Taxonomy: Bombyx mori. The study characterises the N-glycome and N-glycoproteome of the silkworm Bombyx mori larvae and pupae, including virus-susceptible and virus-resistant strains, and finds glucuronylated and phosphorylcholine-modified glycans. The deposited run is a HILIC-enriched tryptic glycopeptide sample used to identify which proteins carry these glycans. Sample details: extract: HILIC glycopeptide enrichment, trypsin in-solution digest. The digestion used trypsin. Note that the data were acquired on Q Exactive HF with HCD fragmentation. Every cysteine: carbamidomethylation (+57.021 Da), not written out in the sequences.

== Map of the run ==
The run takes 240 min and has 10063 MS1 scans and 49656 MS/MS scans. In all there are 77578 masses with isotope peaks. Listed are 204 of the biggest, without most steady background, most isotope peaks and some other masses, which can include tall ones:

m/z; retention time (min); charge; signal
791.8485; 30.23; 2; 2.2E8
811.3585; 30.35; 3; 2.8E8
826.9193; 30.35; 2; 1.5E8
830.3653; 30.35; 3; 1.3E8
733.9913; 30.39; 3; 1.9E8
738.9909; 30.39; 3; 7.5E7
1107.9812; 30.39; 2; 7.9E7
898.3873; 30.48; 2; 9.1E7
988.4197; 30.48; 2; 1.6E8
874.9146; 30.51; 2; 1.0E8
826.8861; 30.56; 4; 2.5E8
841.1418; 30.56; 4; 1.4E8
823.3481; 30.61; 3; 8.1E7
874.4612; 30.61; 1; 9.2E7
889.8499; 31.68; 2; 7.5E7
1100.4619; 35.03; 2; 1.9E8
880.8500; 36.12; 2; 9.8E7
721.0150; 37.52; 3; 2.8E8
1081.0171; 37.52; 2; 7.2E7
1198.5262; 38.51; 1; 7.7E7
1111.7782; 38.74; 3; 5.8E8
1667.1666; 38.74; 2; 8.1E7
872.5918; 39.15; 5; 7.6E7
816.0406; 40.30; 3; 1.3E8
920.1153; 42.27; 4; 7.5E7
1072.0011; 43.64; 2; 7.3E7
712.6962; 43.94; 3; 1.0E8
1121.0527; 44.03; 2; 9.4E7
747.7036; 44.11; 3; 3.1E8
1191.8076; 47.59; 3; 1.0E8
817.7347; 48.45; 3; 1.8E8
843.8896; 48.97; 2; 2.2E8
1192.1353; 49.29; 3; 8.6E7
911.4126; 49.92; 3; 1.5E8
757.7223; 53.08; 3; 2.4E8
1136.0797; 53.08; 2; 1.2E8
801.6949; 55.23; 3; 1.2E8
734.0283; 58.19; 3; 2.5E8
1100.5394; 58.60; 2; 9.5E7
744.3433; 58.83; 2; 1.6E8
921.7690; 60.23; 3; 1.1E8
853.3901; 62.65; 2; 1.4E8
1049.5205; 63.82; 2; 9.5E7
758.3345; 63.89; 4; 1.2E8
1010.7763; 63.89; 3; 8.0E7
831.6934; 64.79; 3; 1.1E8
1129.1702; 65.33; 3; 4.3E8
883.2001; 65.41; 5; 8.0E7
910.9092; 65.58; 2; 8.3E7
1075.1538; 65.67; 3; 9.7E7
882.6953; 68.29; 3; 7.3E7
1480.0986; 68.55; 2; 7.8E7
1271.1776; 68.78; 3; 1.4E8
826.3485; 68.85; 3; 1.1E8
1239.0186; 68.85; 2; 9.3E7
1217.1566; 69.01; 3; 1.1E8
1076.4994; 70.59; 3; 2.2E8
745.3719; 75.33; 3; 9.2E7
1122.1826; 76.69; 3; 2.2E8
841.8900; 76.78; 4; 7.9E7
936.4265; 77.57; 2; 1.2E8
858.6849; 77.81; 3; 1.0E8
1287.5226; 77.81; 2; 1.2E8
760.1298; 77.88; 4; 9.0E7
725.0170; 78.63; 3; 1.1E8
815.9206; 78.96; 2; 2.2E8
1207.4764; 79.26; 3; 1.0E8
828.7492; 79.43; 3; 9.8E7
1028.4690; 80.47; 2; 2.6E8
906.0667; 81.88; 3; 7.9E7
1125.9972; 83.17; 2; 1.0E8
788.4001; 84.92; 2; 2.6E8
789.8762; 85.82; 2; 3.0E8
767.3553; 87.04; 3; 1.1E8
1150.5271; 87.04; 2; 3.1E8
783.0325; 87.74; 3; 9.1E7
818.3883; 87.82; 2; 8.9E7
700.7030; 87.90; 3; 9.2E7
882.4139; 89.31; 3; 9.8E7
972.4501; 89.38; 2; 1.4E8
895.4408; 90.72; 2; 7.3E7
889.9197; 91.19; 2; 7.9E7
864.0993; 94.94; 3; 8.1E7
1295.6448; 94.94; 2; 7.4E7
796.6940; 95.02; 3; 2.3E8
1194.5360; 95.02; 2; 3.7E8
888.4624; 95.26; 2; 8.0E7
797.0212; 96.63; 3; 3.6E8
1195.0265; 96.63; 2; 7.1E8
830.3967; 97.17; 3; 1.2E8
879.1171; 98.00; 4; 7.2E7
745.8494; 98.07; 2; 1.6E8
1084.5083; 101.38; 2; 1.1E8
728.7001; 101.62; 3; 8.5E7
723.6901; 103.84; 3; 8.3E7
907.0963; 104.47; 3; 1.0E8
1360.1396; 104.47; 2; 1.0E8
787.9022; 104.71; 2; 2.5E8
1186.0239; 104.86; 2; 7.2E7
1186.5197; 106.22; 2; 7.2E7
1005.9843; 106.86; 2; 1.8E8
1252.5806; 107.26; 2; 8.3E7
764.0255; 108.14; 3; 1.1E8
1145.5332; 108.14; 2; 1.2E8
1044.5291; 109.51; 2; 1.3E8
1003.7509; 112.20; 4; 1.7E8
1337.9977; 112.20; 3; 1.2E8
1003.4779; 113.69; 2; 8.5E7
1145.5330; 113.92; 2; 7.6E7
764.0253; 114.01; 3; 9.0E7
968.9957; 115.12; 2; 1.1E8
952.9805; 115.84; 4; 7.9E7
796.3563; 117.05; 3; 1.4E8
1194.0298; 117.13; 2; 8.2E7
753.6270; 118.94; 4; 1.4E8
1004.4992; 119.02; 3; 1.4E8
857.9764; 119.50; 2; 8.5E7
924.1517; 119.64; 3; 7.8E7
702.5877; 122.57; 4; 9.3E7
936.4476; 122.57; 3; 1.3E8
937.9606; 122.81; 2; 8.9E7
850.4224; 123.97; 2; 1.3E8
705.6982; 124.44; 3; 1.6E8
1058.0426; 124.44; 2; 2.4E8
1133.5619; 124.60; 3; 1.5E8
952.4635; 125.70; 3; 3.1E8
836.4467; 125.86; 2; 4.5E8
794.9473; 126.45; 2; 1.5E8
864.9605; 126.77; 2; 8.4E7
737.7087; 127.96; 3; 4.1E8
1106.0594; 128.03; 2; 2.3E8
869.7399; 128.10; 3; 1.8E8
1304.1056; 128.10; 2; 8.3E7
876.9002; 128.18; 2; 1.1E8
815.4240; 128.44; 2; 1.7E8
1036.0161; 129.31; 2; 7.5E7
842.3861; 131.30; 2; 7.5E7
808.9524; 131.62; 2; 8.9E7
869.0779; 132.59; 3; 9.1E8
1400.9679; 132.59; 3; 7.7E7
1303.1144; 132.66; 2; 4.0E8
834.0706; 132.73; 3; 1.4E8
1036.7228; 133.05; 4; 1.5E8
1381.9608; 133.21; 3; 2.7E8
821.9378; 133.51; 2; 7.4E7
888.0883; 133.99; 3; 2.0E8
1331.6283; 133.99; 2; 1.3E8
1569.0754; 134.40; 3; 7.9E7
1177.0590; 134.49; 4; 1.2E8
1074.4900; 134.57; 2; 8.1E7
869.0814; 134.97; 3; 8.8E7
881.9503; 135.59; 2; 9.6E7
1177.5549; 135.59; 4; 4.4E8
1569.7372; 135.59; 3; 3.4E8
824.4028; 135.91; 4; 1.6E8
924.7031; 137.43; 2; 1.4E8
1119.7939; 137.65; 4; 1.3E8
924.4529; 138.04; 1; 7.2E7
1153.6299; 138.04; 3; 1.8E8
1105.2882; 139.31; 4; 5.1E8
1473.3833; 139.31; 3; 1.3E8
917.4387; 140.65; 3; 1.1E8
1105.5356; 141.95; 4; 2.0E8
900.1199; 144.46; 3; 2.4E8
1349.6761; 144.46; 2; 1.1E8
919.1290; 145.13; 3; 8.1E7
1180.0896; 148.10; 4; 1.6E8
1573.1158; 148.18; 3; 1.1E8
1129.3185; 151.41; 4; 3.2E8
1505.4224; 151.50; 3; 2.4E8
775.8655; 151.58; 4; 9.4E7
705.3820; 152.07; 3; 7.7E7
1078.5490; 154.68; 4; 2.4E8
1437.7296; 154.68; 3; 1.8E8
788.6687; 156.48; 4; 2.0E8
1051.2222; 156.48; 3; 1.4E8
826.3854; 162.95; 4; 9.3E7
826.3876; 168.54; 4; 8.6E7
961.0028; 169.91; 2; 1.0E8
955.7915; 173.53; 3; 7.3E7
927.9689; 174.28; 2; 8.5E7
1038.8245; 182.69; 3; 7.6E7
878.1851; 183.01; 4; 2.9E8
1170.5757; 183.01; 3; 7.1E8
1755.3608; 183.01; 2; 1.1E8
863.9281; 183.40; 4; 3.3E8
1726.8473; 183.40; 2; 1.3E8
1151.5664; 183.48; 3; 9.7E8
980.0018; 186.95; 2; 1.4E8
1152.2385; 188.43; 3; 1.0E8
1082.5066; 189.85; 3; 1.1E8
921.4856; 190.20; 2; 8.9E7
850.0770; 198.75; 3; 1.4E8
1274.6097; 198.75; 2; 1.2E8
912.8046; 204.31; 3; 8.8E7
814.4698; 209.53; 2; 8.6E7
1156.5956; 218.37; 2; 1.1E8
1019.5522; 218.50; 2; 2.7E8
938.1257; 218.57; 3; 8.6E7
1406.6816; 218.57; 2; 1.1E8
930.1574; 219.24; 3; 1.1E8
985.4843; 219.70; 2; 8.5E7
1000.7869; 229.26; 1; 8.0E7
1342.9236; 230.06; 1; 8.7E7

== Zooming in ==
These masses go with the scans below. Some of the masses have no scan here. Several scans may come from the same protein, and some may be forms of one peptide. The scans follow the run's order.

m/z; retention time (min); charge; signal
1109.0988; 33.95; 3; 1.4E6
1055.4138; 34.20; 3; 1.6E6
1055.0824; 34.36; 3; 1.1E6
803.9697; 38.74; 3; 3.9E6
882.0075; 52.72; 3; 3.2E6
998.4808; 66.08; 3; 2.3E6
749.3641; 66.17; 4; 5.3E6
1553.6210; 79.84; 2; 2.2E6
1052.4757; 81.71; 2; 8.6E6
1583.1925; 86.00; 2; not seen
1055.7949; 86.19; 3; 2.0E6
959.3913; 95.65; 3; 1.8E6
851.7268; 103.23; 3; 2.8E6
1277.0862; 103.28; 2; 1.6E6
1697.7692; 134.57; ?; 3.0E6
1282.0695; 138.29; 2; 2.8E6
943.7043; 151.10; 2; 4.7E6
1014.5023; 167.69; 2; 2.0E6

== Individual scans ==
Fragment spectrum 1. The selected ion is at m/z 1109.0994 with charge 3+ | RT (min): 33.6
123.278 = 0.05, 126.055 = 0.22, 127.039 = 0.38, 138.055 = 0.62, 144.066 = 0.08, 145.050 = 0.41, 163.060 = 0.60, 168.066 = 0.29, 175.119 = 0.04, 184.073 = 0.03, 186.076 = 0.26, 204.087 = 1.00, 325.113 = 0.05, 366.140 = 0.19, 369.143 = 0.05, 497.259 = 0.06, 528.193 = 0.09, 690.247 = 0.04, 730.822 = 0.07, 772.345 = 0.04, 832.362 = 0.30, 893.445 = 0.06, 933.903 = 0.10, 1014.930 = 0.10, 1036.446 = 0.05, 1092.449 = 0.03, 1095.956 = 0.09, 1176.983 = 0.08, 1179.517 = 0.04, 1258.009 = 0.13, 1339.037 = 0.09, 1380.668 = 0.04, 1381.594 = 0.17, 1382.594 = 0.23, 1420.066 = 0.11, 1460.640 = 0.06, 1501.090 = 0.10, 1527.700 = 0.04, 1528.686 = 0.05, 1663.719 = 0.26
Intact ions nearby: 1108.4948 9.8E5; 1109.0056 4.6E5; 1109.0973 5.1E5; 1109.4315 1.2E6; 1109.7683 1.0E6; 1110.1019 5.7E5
Assignments: no assignments
Match: no peptide assigned

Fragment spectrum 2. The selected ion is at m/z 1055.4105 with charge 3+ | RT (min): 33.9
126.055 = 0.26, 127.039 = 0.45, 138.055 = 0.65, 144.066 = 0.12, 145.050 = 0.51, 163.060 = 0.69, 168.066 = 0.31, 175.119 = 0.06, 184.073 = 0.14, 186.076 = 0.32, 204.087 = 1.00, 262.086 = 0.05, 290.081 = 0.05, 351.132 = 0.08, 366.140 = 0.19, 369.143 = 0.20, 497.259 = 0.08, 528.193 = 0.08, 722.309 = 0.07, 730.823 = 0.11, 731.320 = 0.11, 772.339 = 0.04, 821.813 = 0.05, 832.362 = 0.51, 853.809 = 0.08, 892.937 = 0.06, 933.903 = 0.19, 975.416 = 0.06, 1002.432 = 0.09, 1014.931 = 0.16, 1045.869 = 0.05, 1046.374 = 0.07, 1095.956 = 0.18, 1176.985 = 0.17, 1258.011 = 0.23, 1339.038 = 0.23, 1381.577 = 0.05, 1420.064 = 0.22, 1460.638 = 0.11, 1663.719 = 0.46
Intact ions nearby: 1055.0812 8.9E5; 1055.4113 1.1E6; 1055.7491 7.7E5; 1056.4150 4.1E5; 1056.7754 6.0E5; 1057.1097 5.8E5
Assignments: {"175.119": "y1 +R", "497.259": "y4 +GQH", "262.086": "b2 +TC", "138.055": "HexNAc fragment oxonium", "144.066": "HexNAc fragment oxonium", "168.066": "HexNAc-2H2O oxonium", "186.076": "HexNAc-H2O oxonium", "204.087": "HexNAc oxonium", "366.140": "HexHexNAc oxonium", "528.193": "Hex2HexNAc oxonium", "730.823": "Y0++", "832.362": "Y1++", "933.903": "Y2++", "1014.931": "Y3++", "1095.956": "Y4++", "1176.985": "Y5++", "1460.638": "Y0", "1663.719": "Y1", "731.320": "Y0++ isotope"}
Match: TCIVN[Glycan:HexNAc2Hex8]CTDGQHR picked at isotope +1, probability 90%
Source protein: EGF-like domain-containing protein (A0A8R2LZJ4)

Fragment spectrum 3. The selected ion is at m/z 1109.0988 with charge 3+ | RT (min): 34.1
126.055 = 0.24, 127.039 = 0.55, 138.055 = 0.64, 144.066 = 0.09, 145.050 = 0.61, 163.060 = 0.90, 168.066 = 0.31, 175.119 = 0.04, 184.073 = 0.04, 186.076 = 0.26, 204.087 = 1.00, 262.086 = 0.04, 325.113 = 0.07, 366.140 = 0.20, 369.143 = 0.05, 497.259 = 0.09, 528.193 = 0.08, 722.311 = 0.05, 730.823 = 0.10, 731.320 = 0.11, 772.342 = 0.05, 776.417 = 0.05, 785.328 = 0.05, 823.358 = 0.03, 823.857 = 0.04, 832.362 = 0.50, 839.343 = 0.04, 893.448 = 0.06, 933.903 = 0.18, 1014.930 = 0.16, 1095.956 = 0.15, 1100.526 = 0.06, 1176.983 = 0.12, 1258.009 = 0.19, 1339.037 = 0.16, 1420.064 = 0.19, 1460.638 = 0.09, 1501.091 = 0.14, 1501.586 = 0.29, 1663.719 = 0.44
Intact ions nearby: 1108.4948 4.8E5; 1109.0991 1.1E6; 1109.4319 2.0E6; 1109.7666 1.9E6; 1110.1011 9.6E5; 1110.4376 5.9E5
Assignments: {"175.119": "y1 +R", "497.259": "y4 +GQH", "262.086": "b2 +TC", "138.055": "HexNAc fragment oxonium", "144.066": "HexNAc fragment oxonium", "168.066": "HexNAc-2H2O oxonium", "186.076": "HexNAc-H2O oxonium", "204.087": "HexNAc oxonium", "366.140": "HexHexNAc oxonium", "528.193": "Hex2HexNAc oxonium", "730.823": "Y0++", "832.362": "Y1++", "933.903": "Y2++", "1014.930": "Y3++", "1095.956": "Y4++", "1176.983": "Y5++", "1460.638": "Y0", "1663.719": "Y1", "731.320": "Y0++ isotope"}
Match: TCIVN[Glycan:HexNAc2Hex9]CTDGQHR, probability 90%
Source protein: EGF-like domain-containing protein (A0A8R2LZJ4)

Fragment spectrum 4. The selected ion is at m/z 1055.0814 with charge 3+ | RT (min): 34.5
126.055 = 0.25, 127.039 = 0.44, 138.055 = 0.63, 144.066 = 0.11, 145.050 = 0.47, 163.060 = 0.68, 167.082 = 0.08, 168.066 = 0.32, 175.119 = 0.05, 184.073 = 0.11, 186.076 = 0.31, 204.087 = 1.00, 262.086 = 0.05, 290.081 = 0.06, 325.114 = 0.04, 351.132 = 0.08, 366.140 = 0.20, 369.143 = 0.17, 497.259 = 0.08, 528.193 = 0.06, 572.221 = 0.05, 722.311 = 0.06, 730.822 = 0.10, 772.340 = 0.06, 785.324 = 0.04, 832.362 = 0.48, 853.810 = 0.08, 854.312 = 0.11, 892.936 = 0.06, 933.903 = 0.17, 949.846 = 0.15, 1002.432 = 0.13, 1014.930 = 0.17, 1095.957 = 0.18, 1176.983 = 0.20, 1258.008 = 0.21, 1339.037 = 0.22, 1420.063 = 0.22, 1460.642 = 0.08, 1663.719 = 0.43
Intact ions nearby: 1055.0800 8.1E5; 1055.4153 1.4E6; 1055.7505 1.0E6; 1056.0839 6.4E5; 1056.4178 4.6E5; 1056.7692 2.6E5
Assignments: {"175.119": "y1 +R", "497.259": "y4 +GQH", "262.086": "b2 +TC", "138.055": "HexNAc fragment oxonium", "144.066": "HexNAc fragment oxonium", "168.066": "HexNAc-2H2O oxonium", "186.076": "HexNAc-H2O oxonium", "204.087": "HexNAc oxonium", "366.140": "HexHexNAc oxonium", "528.193": "Hex2HexNAc oxonium", "730.822": "Y0++", "832.362": "Y1++", "933.903": "Y2++", "1014.930": "Y3++", "1095.957": "Y4++", "1176.983": "Y5++", "1460.642": "Y0", "1663.719": "Y1"}
Match: TCIVN[Glycan:HexNAc2Hex8]CTDGQHR, probability 90%
Source protein: EGF-like domain-containing protein (A0A8R2LZJ4)

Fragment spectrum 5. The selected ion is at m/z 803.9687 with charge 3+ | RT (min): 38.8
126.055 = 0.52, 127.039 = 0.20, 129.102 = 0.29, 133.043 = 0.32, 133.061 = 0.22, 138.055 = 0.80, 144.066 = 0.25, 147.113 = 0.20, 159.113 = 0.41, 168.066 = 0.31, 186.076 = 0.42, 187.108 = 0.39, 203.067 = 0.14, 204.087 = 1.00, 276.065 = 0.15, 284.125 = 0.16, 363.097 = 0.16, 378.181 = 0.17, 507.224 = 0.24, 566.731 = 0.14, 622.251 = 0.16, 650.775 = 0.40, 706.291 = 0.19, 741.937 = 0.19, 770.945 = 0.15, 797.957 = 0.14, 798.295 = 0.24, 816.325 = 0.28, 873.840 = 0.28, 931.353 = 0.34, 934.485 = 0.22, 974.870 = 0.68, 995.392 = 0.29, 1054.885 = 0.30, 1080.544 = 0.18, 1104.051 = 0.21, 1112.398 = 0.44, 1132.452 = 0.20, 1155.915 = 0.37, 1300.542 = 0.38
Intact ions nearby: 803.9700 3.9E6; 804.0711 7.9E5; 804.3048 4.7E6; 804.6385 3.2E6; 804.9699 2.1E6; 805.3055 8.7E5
Assignments: {"147.113": "y1 +K", "378.181": "y3 +CA", "507.224": "y4 +E", "622.251": "y5 +D", "995.392": "y8 +CNV", "1132.452": "y9 +H", "566.731": "y9++", "1300.542": "y11 +PA", "650.775": "y11++", "816.325": "y14++ +SDE", "873.840": "y15++ +D", "931.353": "y16++ +D", "974.870": "y17++ +S", "1054.885": "y18++ +C", "1112.398": "y19++ +D", "741.937": "y19+++", "1155.915": "y20++ +S", "770.945": "y20+++", "187.108": "b2 +VS", "129.102": "y1-H2O", "706.291": "y12-H2O++", "284.125": "b3-H2O", "159.113": "a2", "797.957": "precursor-H2O+++", "798.295": "precursor-NH3+++", "203.067": "internal SD", "276.065": "internal DC", "363.097": "internal SDC", "133.043": "immonium C(cam)"}
Match: VSDCSDDSDEPAHCNVDECAK, probability 99%
Source protein: EGF-like domain-containing protein (A0A8R2LZJ4)

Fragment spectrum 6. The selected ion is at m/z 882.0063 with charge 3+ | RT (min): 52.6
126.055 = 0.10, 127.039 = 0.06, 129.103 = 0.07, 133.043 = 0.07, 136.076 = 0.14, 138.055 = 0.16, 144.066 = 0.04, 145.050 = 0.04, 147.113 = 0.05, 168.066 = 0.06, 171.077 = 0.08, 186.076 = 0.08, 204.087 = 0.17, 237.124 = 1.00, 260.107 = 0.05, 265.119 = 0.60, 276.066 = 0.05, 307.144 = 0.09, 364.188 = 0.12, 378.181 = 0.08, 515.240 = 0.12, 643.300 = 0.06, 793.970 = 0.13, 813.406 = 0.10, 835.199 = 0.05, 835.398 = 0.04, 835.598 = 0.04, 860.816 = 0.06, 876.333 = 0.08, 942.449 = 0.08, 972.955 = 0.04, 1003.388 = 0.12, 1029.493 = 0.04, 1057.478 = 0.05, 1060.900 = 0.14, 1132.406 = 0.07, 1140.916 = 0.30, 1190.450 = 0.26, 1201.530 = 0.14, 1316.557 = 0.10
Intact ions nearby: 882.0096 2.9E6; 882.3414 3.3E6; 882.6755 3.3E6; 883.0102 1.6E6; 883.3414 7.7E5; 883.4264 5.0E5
Assignments: {"147.113": "y1 +K", "307.144": "y2 +C", "378.181": "y3 +A", "515.240": "y4 +H", "643.300": "y5 +Q", "813.406": "y7 +GL", "942.449": "y8 +E", "1057.478": "y9 +D", "1201.530": "y11 +GS", "1316.557": "y12 +D", "1003.388": "y18++", "1060.900": "y19++ +D", "1140.916": "y20++ +C", "1190.450": "y21++ +V", "793.970": "y21+++", "265.119": "b2 +TY", "364.188": "b3 +V", "129.103": "y1-H2O", "1132.406": "y20-NH3++", "237.124": "a2", "876.333": "precursor-NH3+++", "260.107": "internal VC", "276.066": "internal CD", "133.043": "immonium C(cam)", "136.076": "immonium Y"}
Match: TYVCDGNDDCQDGSDEGLQHACK, probability 99%
Source protein: EGF-like domain-containing protein (A0A8R2LZJ4)

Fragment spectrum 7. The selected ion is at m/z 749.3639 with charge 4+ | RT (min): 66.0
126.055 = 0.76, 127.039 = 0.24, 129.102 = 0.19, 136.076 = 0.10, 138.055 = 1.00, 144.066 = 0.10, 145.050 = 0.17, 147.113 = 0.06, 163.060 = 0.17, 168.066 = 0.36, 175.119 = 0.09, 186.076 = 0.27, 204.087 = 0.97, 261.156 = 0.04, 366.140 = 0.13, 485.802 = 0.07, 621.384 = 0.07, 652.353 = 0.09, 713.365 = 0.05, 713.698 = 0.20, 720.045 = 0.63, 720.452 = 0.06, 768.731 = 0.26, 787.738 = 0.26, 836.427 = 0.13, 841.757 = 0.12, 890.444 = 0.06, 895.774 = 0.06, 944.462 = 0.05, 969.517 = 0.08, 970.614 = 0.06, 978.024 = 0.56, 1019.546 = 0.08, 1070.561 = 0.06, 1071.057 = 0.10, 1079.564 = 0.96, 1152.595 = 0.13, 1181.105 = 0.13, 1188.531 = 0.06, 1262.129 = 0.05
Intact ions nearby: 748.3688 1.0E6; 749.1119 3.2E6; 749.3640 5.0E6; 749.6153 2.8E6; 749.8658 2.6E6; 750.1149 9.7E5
Assignments: {"175.119": "y1 +R", "621.384": "y5", "720.452": "y6 +V", "485.802": "y8++ +IH", "138.055": "HexNAc fragment oxonium", "144.066": "HexNAc fragment oxonium", "168.066": "HexNAc-2H2O oxonium", "186.076": "HexNAc-H2O oxonium", "204.087": "HexNAc oxonium", "366.140": "HexHexNAc oxonium", "652.353": "Y0+++", "720.045": "Y1+++", "768.731": "Y1+Fuc+++", "787.738": "Y2+++", "836.427": "Y2+Fuc+++", "841.757": "Y3+++", "895.774": "Y4+++", "978.024": "Y0++", "1079.564": "Y1++", "1152.595": "Y1+Fuc++", "1181.105": "Y2++", "1262.129": "Y3++", "136.076": "immonium Y"}
Match: N[Glycan:HexNAc2Hex3Fuc1]TTHRPYDIHVVHPLR picked at isotope +1, probability 90%
Source protein: EGF-like domain-containing protein (A0A8R2LZJ4)

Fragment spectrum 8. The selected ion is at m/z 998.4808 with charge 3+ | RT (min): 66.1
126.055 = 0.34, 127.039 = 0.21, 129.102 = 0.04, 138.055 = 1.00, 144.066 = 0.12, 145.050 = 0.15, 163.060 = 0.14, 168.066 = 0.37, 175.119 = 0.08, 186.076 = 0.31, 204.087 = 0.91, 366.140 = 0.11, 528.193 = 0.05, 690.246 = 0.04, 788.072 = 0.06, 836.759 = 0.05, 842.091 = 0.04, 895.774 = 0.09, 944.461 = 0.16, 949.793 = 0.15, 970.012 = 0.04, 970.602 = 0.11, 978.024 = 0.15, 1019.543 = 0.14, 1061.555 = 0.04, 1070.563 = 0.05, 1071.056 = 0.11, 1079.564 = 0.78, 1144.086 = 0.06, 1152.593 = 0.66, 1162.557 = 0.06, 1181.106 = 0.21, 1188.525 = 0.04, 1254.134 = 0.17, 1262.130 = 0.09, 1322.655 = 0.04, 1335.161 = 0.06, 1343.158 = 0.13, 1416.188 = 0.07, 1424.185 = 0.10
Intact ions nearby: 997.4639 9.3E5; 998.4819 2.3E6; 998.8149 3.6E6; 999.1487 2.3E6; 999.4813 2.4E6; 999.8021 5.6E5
Assignments: no assignments
Match: not identified

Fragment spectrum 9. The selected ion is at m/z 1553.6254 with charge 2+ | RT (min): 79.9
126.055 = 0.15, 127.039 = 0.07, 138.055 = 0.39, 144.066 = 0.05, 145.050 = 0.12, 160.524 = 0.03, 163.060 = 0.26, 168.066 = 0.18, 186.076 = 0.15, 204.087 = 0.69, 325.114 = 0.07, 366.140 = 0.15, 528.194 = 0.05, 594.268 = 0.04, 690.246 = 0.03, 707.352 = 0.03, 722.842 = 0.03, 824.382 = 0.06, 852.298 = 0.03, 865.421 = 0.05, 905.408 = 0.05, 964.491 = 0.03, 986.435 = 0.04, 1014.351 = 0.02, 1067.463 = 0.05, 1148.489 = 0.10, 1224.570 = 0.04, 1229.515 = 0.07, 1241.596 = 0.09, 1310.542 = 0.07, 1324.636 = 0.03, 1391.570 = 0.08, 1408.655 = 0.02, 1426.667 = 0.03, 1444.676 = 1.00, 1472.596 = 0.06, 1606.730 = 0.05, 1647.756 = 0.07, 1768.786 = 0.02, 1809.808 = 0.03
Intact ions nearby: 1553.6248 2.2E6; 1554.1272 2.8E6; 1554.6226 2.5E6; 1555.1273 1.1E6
Assignments: {"594.268": "y5", "707.352": "y6 +L", "865.421": "y8 +SA", "964.491": "y9 +V", "138.055": "HexNAc fragment oxonium", "144.066": "HexNAc fragment oxonium", "168.066": "HexNAc-2H2O oxonium", "186.076": "HexNAc-H2O oxonium", "204.087": "HexNAc oxonium", "366.140": "HexHexNAc oxonium", "528.194": "Hex2HexNAc oxonium", "722.842": "Y1++", "824.382": "Y2++", "905.408": "Y3++", "986.435": "Y4++", "1241.596": "Y0", "1444.676": "Y1", "1647.756": "Y2", "1809.808": "Y3"}
Match: YN[Glycan:HexNAc2Hex9]VSALTACSR, probability 90%
Source protein: EGF-like domain-containing protein (A0A8R2LZJ4)

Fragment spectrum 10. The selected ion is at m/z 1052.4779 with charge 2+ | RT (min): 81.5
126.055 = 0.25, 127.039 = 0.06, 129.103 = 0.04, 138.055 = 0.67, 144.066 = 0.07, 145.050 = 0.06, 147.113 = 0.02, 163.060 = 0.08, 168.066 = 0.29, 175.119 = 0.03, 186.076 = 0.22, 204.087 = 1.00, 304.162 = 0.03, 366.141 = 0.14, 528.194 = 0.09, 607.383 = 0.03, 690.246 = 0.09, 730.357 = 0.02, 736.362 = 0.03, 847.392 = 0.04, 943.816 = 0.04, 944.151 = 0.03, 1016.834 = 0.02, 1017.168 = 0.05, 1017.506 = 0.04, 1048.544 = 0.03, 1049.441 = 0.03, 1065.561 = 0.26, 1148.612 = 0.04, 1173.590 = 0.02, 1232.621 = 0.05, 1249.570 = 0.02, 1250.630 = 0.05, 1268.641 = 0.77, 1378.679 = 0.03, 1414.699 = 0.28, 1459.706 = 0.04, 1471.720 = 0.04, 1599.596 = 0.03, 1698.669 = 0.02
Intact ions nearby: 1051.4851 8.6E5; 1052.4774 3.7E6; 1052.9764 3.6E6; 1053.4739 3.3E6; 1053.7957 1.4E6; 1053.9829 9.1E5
Assignments: {"147.113": "y1 +K", "607.383": "y5", "129.103": "y1-H2O", "138.055": "HexNAc fragment oxonium", "144.066": "HexNAc fragment oxonium", "168.066": "HexNAc-2H2O oxonium", "186.076": "HexNAc-H2O oxonium", "204.087": "HexNAc oxonium", "366.141": "HexHexNAc oxonium", "528.194": "Hex2HexNAc oxonium", "736.362": "Y2++", "1065.561": "Y0", "1268.641": "Y1", "1414.699": "Y1+Fuc", "1471.720": "Y2"}
Match: NNTEFLTVK, glycosylated (about 1038 Da of glycan, composition uncertain), probability 90%
Source protein: EGF-like domain-containing protein (A0A8R2LZJ4)

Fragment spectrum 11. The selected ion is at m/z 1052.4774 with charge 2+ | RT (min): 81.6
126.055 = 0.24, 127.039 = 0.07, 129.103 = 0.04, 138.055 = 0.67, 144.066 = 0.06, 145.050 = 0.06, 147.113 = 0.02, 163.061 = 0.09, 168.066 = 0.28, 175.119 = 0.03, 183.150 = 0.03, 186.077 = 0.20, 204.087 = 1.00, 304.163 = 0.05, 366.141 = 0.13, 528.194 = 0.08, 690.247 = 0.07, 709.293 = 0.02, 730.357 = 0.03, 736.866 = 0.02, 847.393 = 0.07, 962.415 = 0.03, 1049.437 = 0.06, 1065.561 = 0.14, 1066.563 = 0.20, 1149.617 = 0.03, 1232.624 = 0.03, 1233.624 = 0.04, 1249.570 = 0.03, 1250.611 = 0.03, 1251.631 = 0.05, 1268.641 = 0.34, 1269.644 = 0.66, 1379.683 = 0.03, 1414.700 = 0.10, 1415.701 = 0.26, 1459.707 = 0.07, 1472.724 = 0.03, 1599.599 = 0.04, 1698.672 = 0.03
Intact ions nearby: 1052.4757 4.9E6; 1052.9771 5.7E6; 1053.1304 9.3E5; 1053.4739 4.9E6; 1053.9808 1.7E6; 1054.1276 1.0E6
Assignments: no assignments
Match: no confident match

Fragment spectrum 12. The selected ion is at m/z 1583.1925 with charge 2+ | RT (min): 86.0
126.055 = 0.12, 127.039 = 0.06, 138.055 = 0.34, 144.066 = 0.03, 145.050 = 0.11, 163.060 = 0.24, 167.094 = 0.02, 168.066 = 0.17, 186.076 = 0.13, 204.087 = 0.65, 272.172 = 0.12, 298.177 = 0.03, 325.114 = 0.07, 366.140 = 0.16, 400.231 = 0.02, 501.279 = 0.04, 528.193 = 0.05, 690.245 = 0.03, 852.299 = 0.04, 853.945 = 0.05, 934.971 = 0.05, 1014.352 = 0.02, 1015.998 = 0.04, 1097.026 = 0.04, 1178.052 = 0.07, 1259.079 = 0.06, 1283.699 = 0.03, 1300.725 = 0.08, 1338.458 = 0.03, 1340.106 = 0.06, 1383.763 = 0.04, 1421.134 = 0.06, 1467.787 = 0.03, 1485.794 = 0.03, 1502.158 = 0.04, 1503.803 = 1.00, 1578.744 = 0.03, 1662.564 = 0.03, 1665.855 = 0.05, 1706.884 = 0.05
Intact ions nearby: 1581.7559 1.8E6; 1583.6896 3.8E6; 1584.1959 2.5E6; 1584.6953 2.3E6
Assignments: {"272.172": "y2 +PR", "400.231": "y3 +Q", "501.279": "y4 +T", "298.177": "b3-H2O", "138.055": "HexNAc fragment oxonium", "144.066": "HexNAc fragment oxonium", "168.066": "HexNAc-2H2O oxonium", "186.076": "HexNAc-H2O oxonium", "204.087": "HexNAc oxonium", "366.140": "HexHexNAc oxonium", "528.193": "Hex2HexNAc oxonium", "853.945": "Y2++", "934.971": "Y3++", "1015.998": "Y4++", "1097.026": "Y5++", "1300.725": "Y0", "1503.803": "Y1", "1706.884": "Y2"}
Match: TTLLSGN[Glycan:HexNAc2Hex9]ITQPR, probability 90%
Source protein: EGF-like domain-containing protein (A0A8R2LZJ4)

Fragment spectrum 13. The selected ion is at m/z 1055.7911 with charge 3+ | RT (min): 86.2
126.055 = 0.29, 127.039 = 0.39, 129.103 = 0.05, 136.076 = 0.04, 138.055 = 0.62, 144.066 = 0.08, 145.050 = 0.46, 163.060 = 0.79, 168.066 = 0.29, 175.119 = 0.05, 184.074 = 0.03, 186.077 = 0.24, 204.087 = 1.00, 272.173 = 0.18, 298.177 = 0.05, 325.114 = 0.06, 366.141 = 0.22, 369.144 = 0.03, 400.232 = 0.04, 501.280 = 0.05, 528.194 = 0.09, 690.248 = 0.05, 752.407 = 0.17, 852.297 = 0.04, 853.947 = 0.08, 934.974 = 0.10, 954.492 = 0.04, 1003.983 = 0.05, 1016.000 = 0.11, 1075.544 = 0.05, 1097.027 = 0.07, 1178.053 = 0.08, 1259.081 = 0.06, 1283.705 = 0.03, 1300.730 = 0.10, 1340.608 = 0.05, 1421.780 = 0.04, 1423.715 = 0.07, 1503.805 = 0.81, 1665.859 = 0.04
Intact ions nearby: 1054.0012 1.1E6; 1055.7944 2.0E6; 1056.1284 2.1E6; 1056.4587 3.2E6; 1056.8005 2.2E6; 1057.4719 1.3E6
Assignments: {"175.119": "y1 +R", "272.173": "y2 +P", "400.232": "y3 +Q", "501.280": "y4 +T", "298.177": "b3-H2O", "138.055": "HexNAc fragment oxonium", "144.066": "HexNAc fragment oxonium", "168.066": "HexNAc-2H2O oxonium", "186.077": "HexNAc-H2O oxonium", "204.087": "HexNAc oxonium", "366.141": "HexHexNAc oxonium", "528.194": "Hex2HexNAc oxonium", "752.407": "Y1++", "853.947": "Y2++", "934.974": "Y3++", "1016.000": "Y4++", "1097.027": "Y5++", "1300.730": "Y0", "1503.805": "Y1"}
Match: TTLLSGN[Glycan:HexNAc2Hex9]ITQPR, probability 90%
Source protein: EGF-like domain-containing protein (A0A8R2LZJ4)

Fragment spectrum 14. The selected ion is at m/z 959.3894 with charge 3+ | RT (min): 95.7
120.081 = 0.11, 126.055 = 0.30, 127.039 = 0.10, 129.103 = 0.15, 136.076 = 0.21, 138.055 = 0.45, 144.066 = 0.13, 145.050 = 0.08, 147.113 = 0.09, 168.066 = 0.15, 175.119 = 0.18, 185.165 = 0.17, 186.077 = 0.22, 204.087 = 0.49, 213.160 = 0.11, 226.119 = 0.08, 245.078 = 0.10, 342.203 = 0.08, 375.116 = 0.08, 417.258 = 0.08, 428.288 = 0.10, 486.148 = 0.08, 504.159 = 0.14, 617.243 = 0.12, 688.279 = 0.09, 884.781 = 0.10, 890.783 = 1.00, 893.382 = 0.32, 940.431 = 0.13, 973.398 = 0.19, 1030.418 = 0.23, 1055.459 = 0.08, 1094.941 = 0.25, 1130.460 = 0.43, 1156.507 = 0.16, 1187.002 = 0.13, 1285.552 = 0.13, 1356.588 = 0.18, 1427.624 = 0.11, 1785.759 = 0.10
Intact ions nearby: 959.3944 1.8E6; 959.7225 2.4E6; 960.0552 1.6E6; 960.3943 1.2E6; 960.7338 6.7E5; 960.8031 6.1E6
Assignments: {"175.119": "y1 +R", "417.258": "y3 +NK", "940.431": "y7", "1055.459": "y8 +D", "1156.507": "y9 +T", "1285.552": "y10 +E", "1356.588": "y11 +A", "1427.624": "y12 +A", "1785.759": "y15 +PTC", "893.382": "y15++", "973.398": "y16++ +C", "1030.418": "y17++ +N", "1094.941": "y18++ +E", "1130.460": "y19++ +A", "1187.002": "y20++ +L", "375.116": "b4", "504.159": "b5 +E", "617.243": "b6 +L", "688.279": "b7 +A", "486.148": "b5-H2O", "245.078": "internal DE", "120.081": "immonium F"}
Match: DGSDELAENCPTCAAETDFTCDNKR, probability 99%
Source protein: EGF-like domain-containing protein (A0A8R2LZJ4)

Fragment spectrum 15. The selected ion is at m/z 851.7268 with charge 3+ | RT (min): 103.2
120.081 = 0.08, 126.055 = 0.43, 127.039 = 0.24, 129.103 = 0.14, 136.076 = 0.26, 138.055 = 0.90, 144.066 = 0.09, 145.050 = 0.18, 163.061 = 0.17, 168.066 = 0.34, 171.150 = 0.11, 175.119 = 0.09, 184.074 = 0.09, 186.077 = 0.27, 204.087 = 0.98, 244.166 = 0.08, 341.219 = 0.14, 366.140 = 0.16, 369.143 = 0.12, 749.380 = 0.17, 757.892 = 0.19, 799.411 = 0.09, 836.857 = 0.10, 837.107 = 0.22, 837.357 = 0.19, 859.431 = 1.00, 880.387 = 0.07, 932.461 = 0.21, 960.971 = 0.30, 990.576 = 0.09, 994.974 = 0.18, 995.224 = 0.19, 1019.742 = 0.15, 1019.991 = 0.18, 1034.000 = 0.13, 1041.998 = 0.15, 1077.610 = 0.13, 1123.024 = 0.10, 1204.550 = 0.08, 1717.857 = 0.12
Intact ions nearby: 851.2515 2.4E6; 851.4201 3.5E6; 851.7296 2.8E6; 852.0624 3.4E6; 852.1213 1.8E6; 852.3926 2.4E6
Assignments: {"175.119": "y1 +R", "990.576": "y9", "1077.610": "y10 +S", "138.055": "HexNAc fragment oxonium", "144.066": "HexNAc fragment oxonium", "168.066": "HexNAc-2H2O oxonium", "186.077": "HexNAc-H2O oxonium", "204.087": "HexNAc oxonium", "366.140": "HexHexNAc oxonium", "757.892": "Y0++", "859.431": "Y1++", "932.461": "Y1+Fuc++", "960.971": "Y2++", "1034.000": "Y2+Fuc++", "1041.998": "Y3++", "1123.024": "Y4++", "1717.857": "Y1", "120.081": "immonium F"}
Match: ADNHSGAFLIISNR carrying about 1038 Da of N-glycan of unsettled composition, probability 90%
Source protein: EGF-like domain-containing protein (A0A8R2LZJ4)

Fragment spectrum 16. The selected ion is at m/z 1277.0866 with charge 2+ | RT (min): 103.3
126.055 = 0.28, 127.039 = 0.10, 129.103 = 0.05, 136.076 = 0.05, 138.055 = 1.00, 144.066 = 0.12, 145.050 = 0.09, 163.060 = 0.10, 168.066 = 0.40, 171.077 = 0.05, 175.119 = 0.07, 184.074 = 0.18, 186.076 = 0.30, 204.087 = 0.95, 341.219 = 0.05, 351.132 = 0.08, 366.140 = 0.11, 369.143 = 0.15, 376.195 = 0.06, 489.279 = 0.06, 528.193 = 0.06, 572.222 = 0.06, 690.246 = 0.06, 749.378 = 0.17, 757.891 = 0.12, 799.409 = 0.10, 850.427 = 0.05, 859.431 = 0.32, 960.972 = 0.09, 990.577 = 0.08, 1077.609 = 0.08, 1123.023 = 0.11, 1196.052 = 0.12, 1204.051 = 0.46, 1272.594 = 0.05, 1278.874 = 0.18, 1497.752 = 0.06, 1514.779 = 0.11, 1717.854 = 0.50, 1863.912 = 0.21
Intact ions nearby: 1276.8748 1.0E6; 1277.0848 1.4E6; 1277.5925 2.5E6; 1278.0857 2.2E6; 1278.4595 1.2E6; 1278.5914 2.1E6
Assignments: {"175.119": "y1 +R", "376.195": "y3 +SN", "489.279": "y4 +I", "990.577": "y9", "1077.609": "y10 +S", "138.055": "HexNAc fragment oxonium", "144.066": "HexNAc fragment oxonium", "168.066": "HexNAc-2H2O oxonium", "186.076": "HexNAc-H2O oxonium", "204.087": "HexNAc oxonium", "366.140": "HexHexNAc oxonium", "528.193": "Hex2HexNAc oxonium", "757.891": "Y0++", "859.431": "Y1++", "960.972": "Y2++", "1123.023": "Y4++", "1204.051": "Y5++", "1514.779": "Y0", "1717.854": "Y1", "1863.912": "Y1+Fuc"}
Match: ADNHSGAFLIISNR carrying about 1038 Da of N-glycan of unsettled composition, probability 90%
Source protein: EGF-like domain-containing protein (A0A8R2LZJ4)

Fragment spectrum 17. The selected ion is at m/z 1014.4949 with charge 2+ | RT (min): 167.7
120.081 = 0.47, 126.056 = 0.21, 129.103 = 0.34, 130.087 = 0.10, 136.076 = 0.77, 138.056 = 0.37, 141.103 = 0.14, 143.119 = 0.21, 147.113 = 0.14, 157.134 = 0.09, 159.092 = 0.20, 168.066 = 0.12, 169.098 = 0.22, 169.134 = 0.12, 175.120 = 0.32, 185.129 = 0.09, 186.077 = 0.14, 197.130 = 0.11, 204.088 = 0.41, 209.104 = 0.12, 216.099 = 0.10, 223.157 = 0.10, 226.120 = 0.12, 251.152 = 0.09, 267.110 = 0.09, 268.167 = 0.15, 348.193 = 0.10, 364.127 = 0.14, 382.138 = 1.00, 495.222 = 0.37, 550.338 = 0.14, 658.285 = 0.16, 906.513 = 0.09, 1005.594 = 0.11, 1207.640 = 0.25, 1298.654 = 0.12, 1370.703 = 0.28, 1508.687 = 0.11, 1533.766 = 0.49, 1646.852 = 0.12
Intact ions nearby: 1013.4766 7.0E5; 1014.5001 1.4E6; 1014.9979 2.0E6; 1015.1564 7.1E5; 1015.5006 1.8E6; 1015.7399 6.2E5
Assignments: {"175.120": "y1 +R", "550.338": "y4 +VIY", "906.513": "y7 +LQD", "1207.640": "y10 +SDV", "1370.703": "y11 +Y", "1533.766": "y12 +Y", "1646.852": "y13 +I", "382.138": "b3 +DEH", "495.222": "b4 +I", "658.285": "b5 +Y", "364.127": "b3-H2O", "223.157": "internal HI-CO", "251.152": "internal HI", "267.110": "internal EH", "136.076": "immonium Y"}
Match: DEHIYYSDVLQDVIYR, probability 90%
Source protein: EGF-like domain-containing protein (A0A8R2LZJ4)

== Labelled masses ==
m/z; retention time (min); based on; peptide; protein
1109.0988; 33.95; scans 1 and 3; TCIVN[Glycan:HexNAc2Hex9]CTDGQHR; EGF-like domain-containing protein (A0A8R2LZJ4)
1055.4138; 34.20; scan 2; TCIVN[Glycan:HexNAc2Hex8]CTDGQHR picked at isotope +1; EGF-like domain-containing protein (A0A8R2LZJ4)
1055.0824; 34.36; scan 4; TCIVN[Glycan:HexNAc2Hex8]CTDGQHR; EGF-like domain-containing protein (A0A8R2LZJ4)
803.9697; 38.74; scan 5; VSDCSDDSDEPAHCNVDECAK; EGF-like domain-containing protein (A0A8R2LZJ4)
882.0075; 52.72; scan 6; TYVCDGNDDCQDGSDEGLQHACK; EGF-like domain-containing protein (A0A8R2LZJ4)
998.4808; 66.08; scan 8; no label; -
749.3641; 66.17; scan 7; N[Glycan:HexNAc2Hex3Fuc1]TTHRPYDIHVVHPLR picked at isotope +1; EGF-like domain-containing protein (A0A8R2LZJ4)
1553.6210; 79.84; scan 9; YN[Glycan:HexNAc2Hex9]VSALTACSR; EGF-like domain-containing protein (A0A8R2LZJ4)
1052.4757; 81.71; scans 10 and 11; NNTEFLTVK, glycosylated (about 1038 Da of glycan, composition uncertain); EGF-like domain-containing protein (A0A8R2LZJ4)
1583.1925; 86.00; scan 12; TTLLSGN[Glycan:HexNAc2Hex9]ITQPR; EGF-like domain-containing protein (A0A8R2LZJ4)
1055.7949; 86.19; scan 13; TTLLSGN[Glycan:HexNAc2Hex9]ITQPR; EGF-like domain-containing protein (A0A8R2LZJ4)
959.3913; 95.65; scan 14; DGSDELAENCPTCAAETDFTCDNKR; EGF-like domain-containing protein (A0A8R2LZJ4)
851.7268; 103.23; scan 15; ADNHSGAFLIISNR carrying about 1038 Da of N-glycan of unsettled composition; EGF-like domain-containing protein (A0A8R2LZJ4)
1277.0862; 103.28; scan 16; ADNHSGAFLIISNR with an N-glycan of about 1038 Da, composition not settled; EGF-like domain-containing protein (A0A8R2LZJ4)
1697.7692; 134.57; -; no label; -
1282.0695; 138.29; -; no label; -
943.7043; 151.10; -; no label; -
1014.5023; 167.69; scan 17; DEHIYYSDVLQDVIYR; EGF-like domain-containing protein (A0A8R2LZJ4)

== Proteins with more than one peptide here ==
- Scans 2, 3, 4, 5, 6, 7, 9, 10, 12, 13, 14, 15, 16 and 17: 10 peptides of EGF-like domain-containing protein (A0A8R2LZJ4). These scans cover residues 750-765, 993-1001, 1291-1313, 1441-1454, 1552-1563, 3116-3136, 3463-3478, 3537-3548, 3736-3760 and 4362-4372 of its 4625 residues.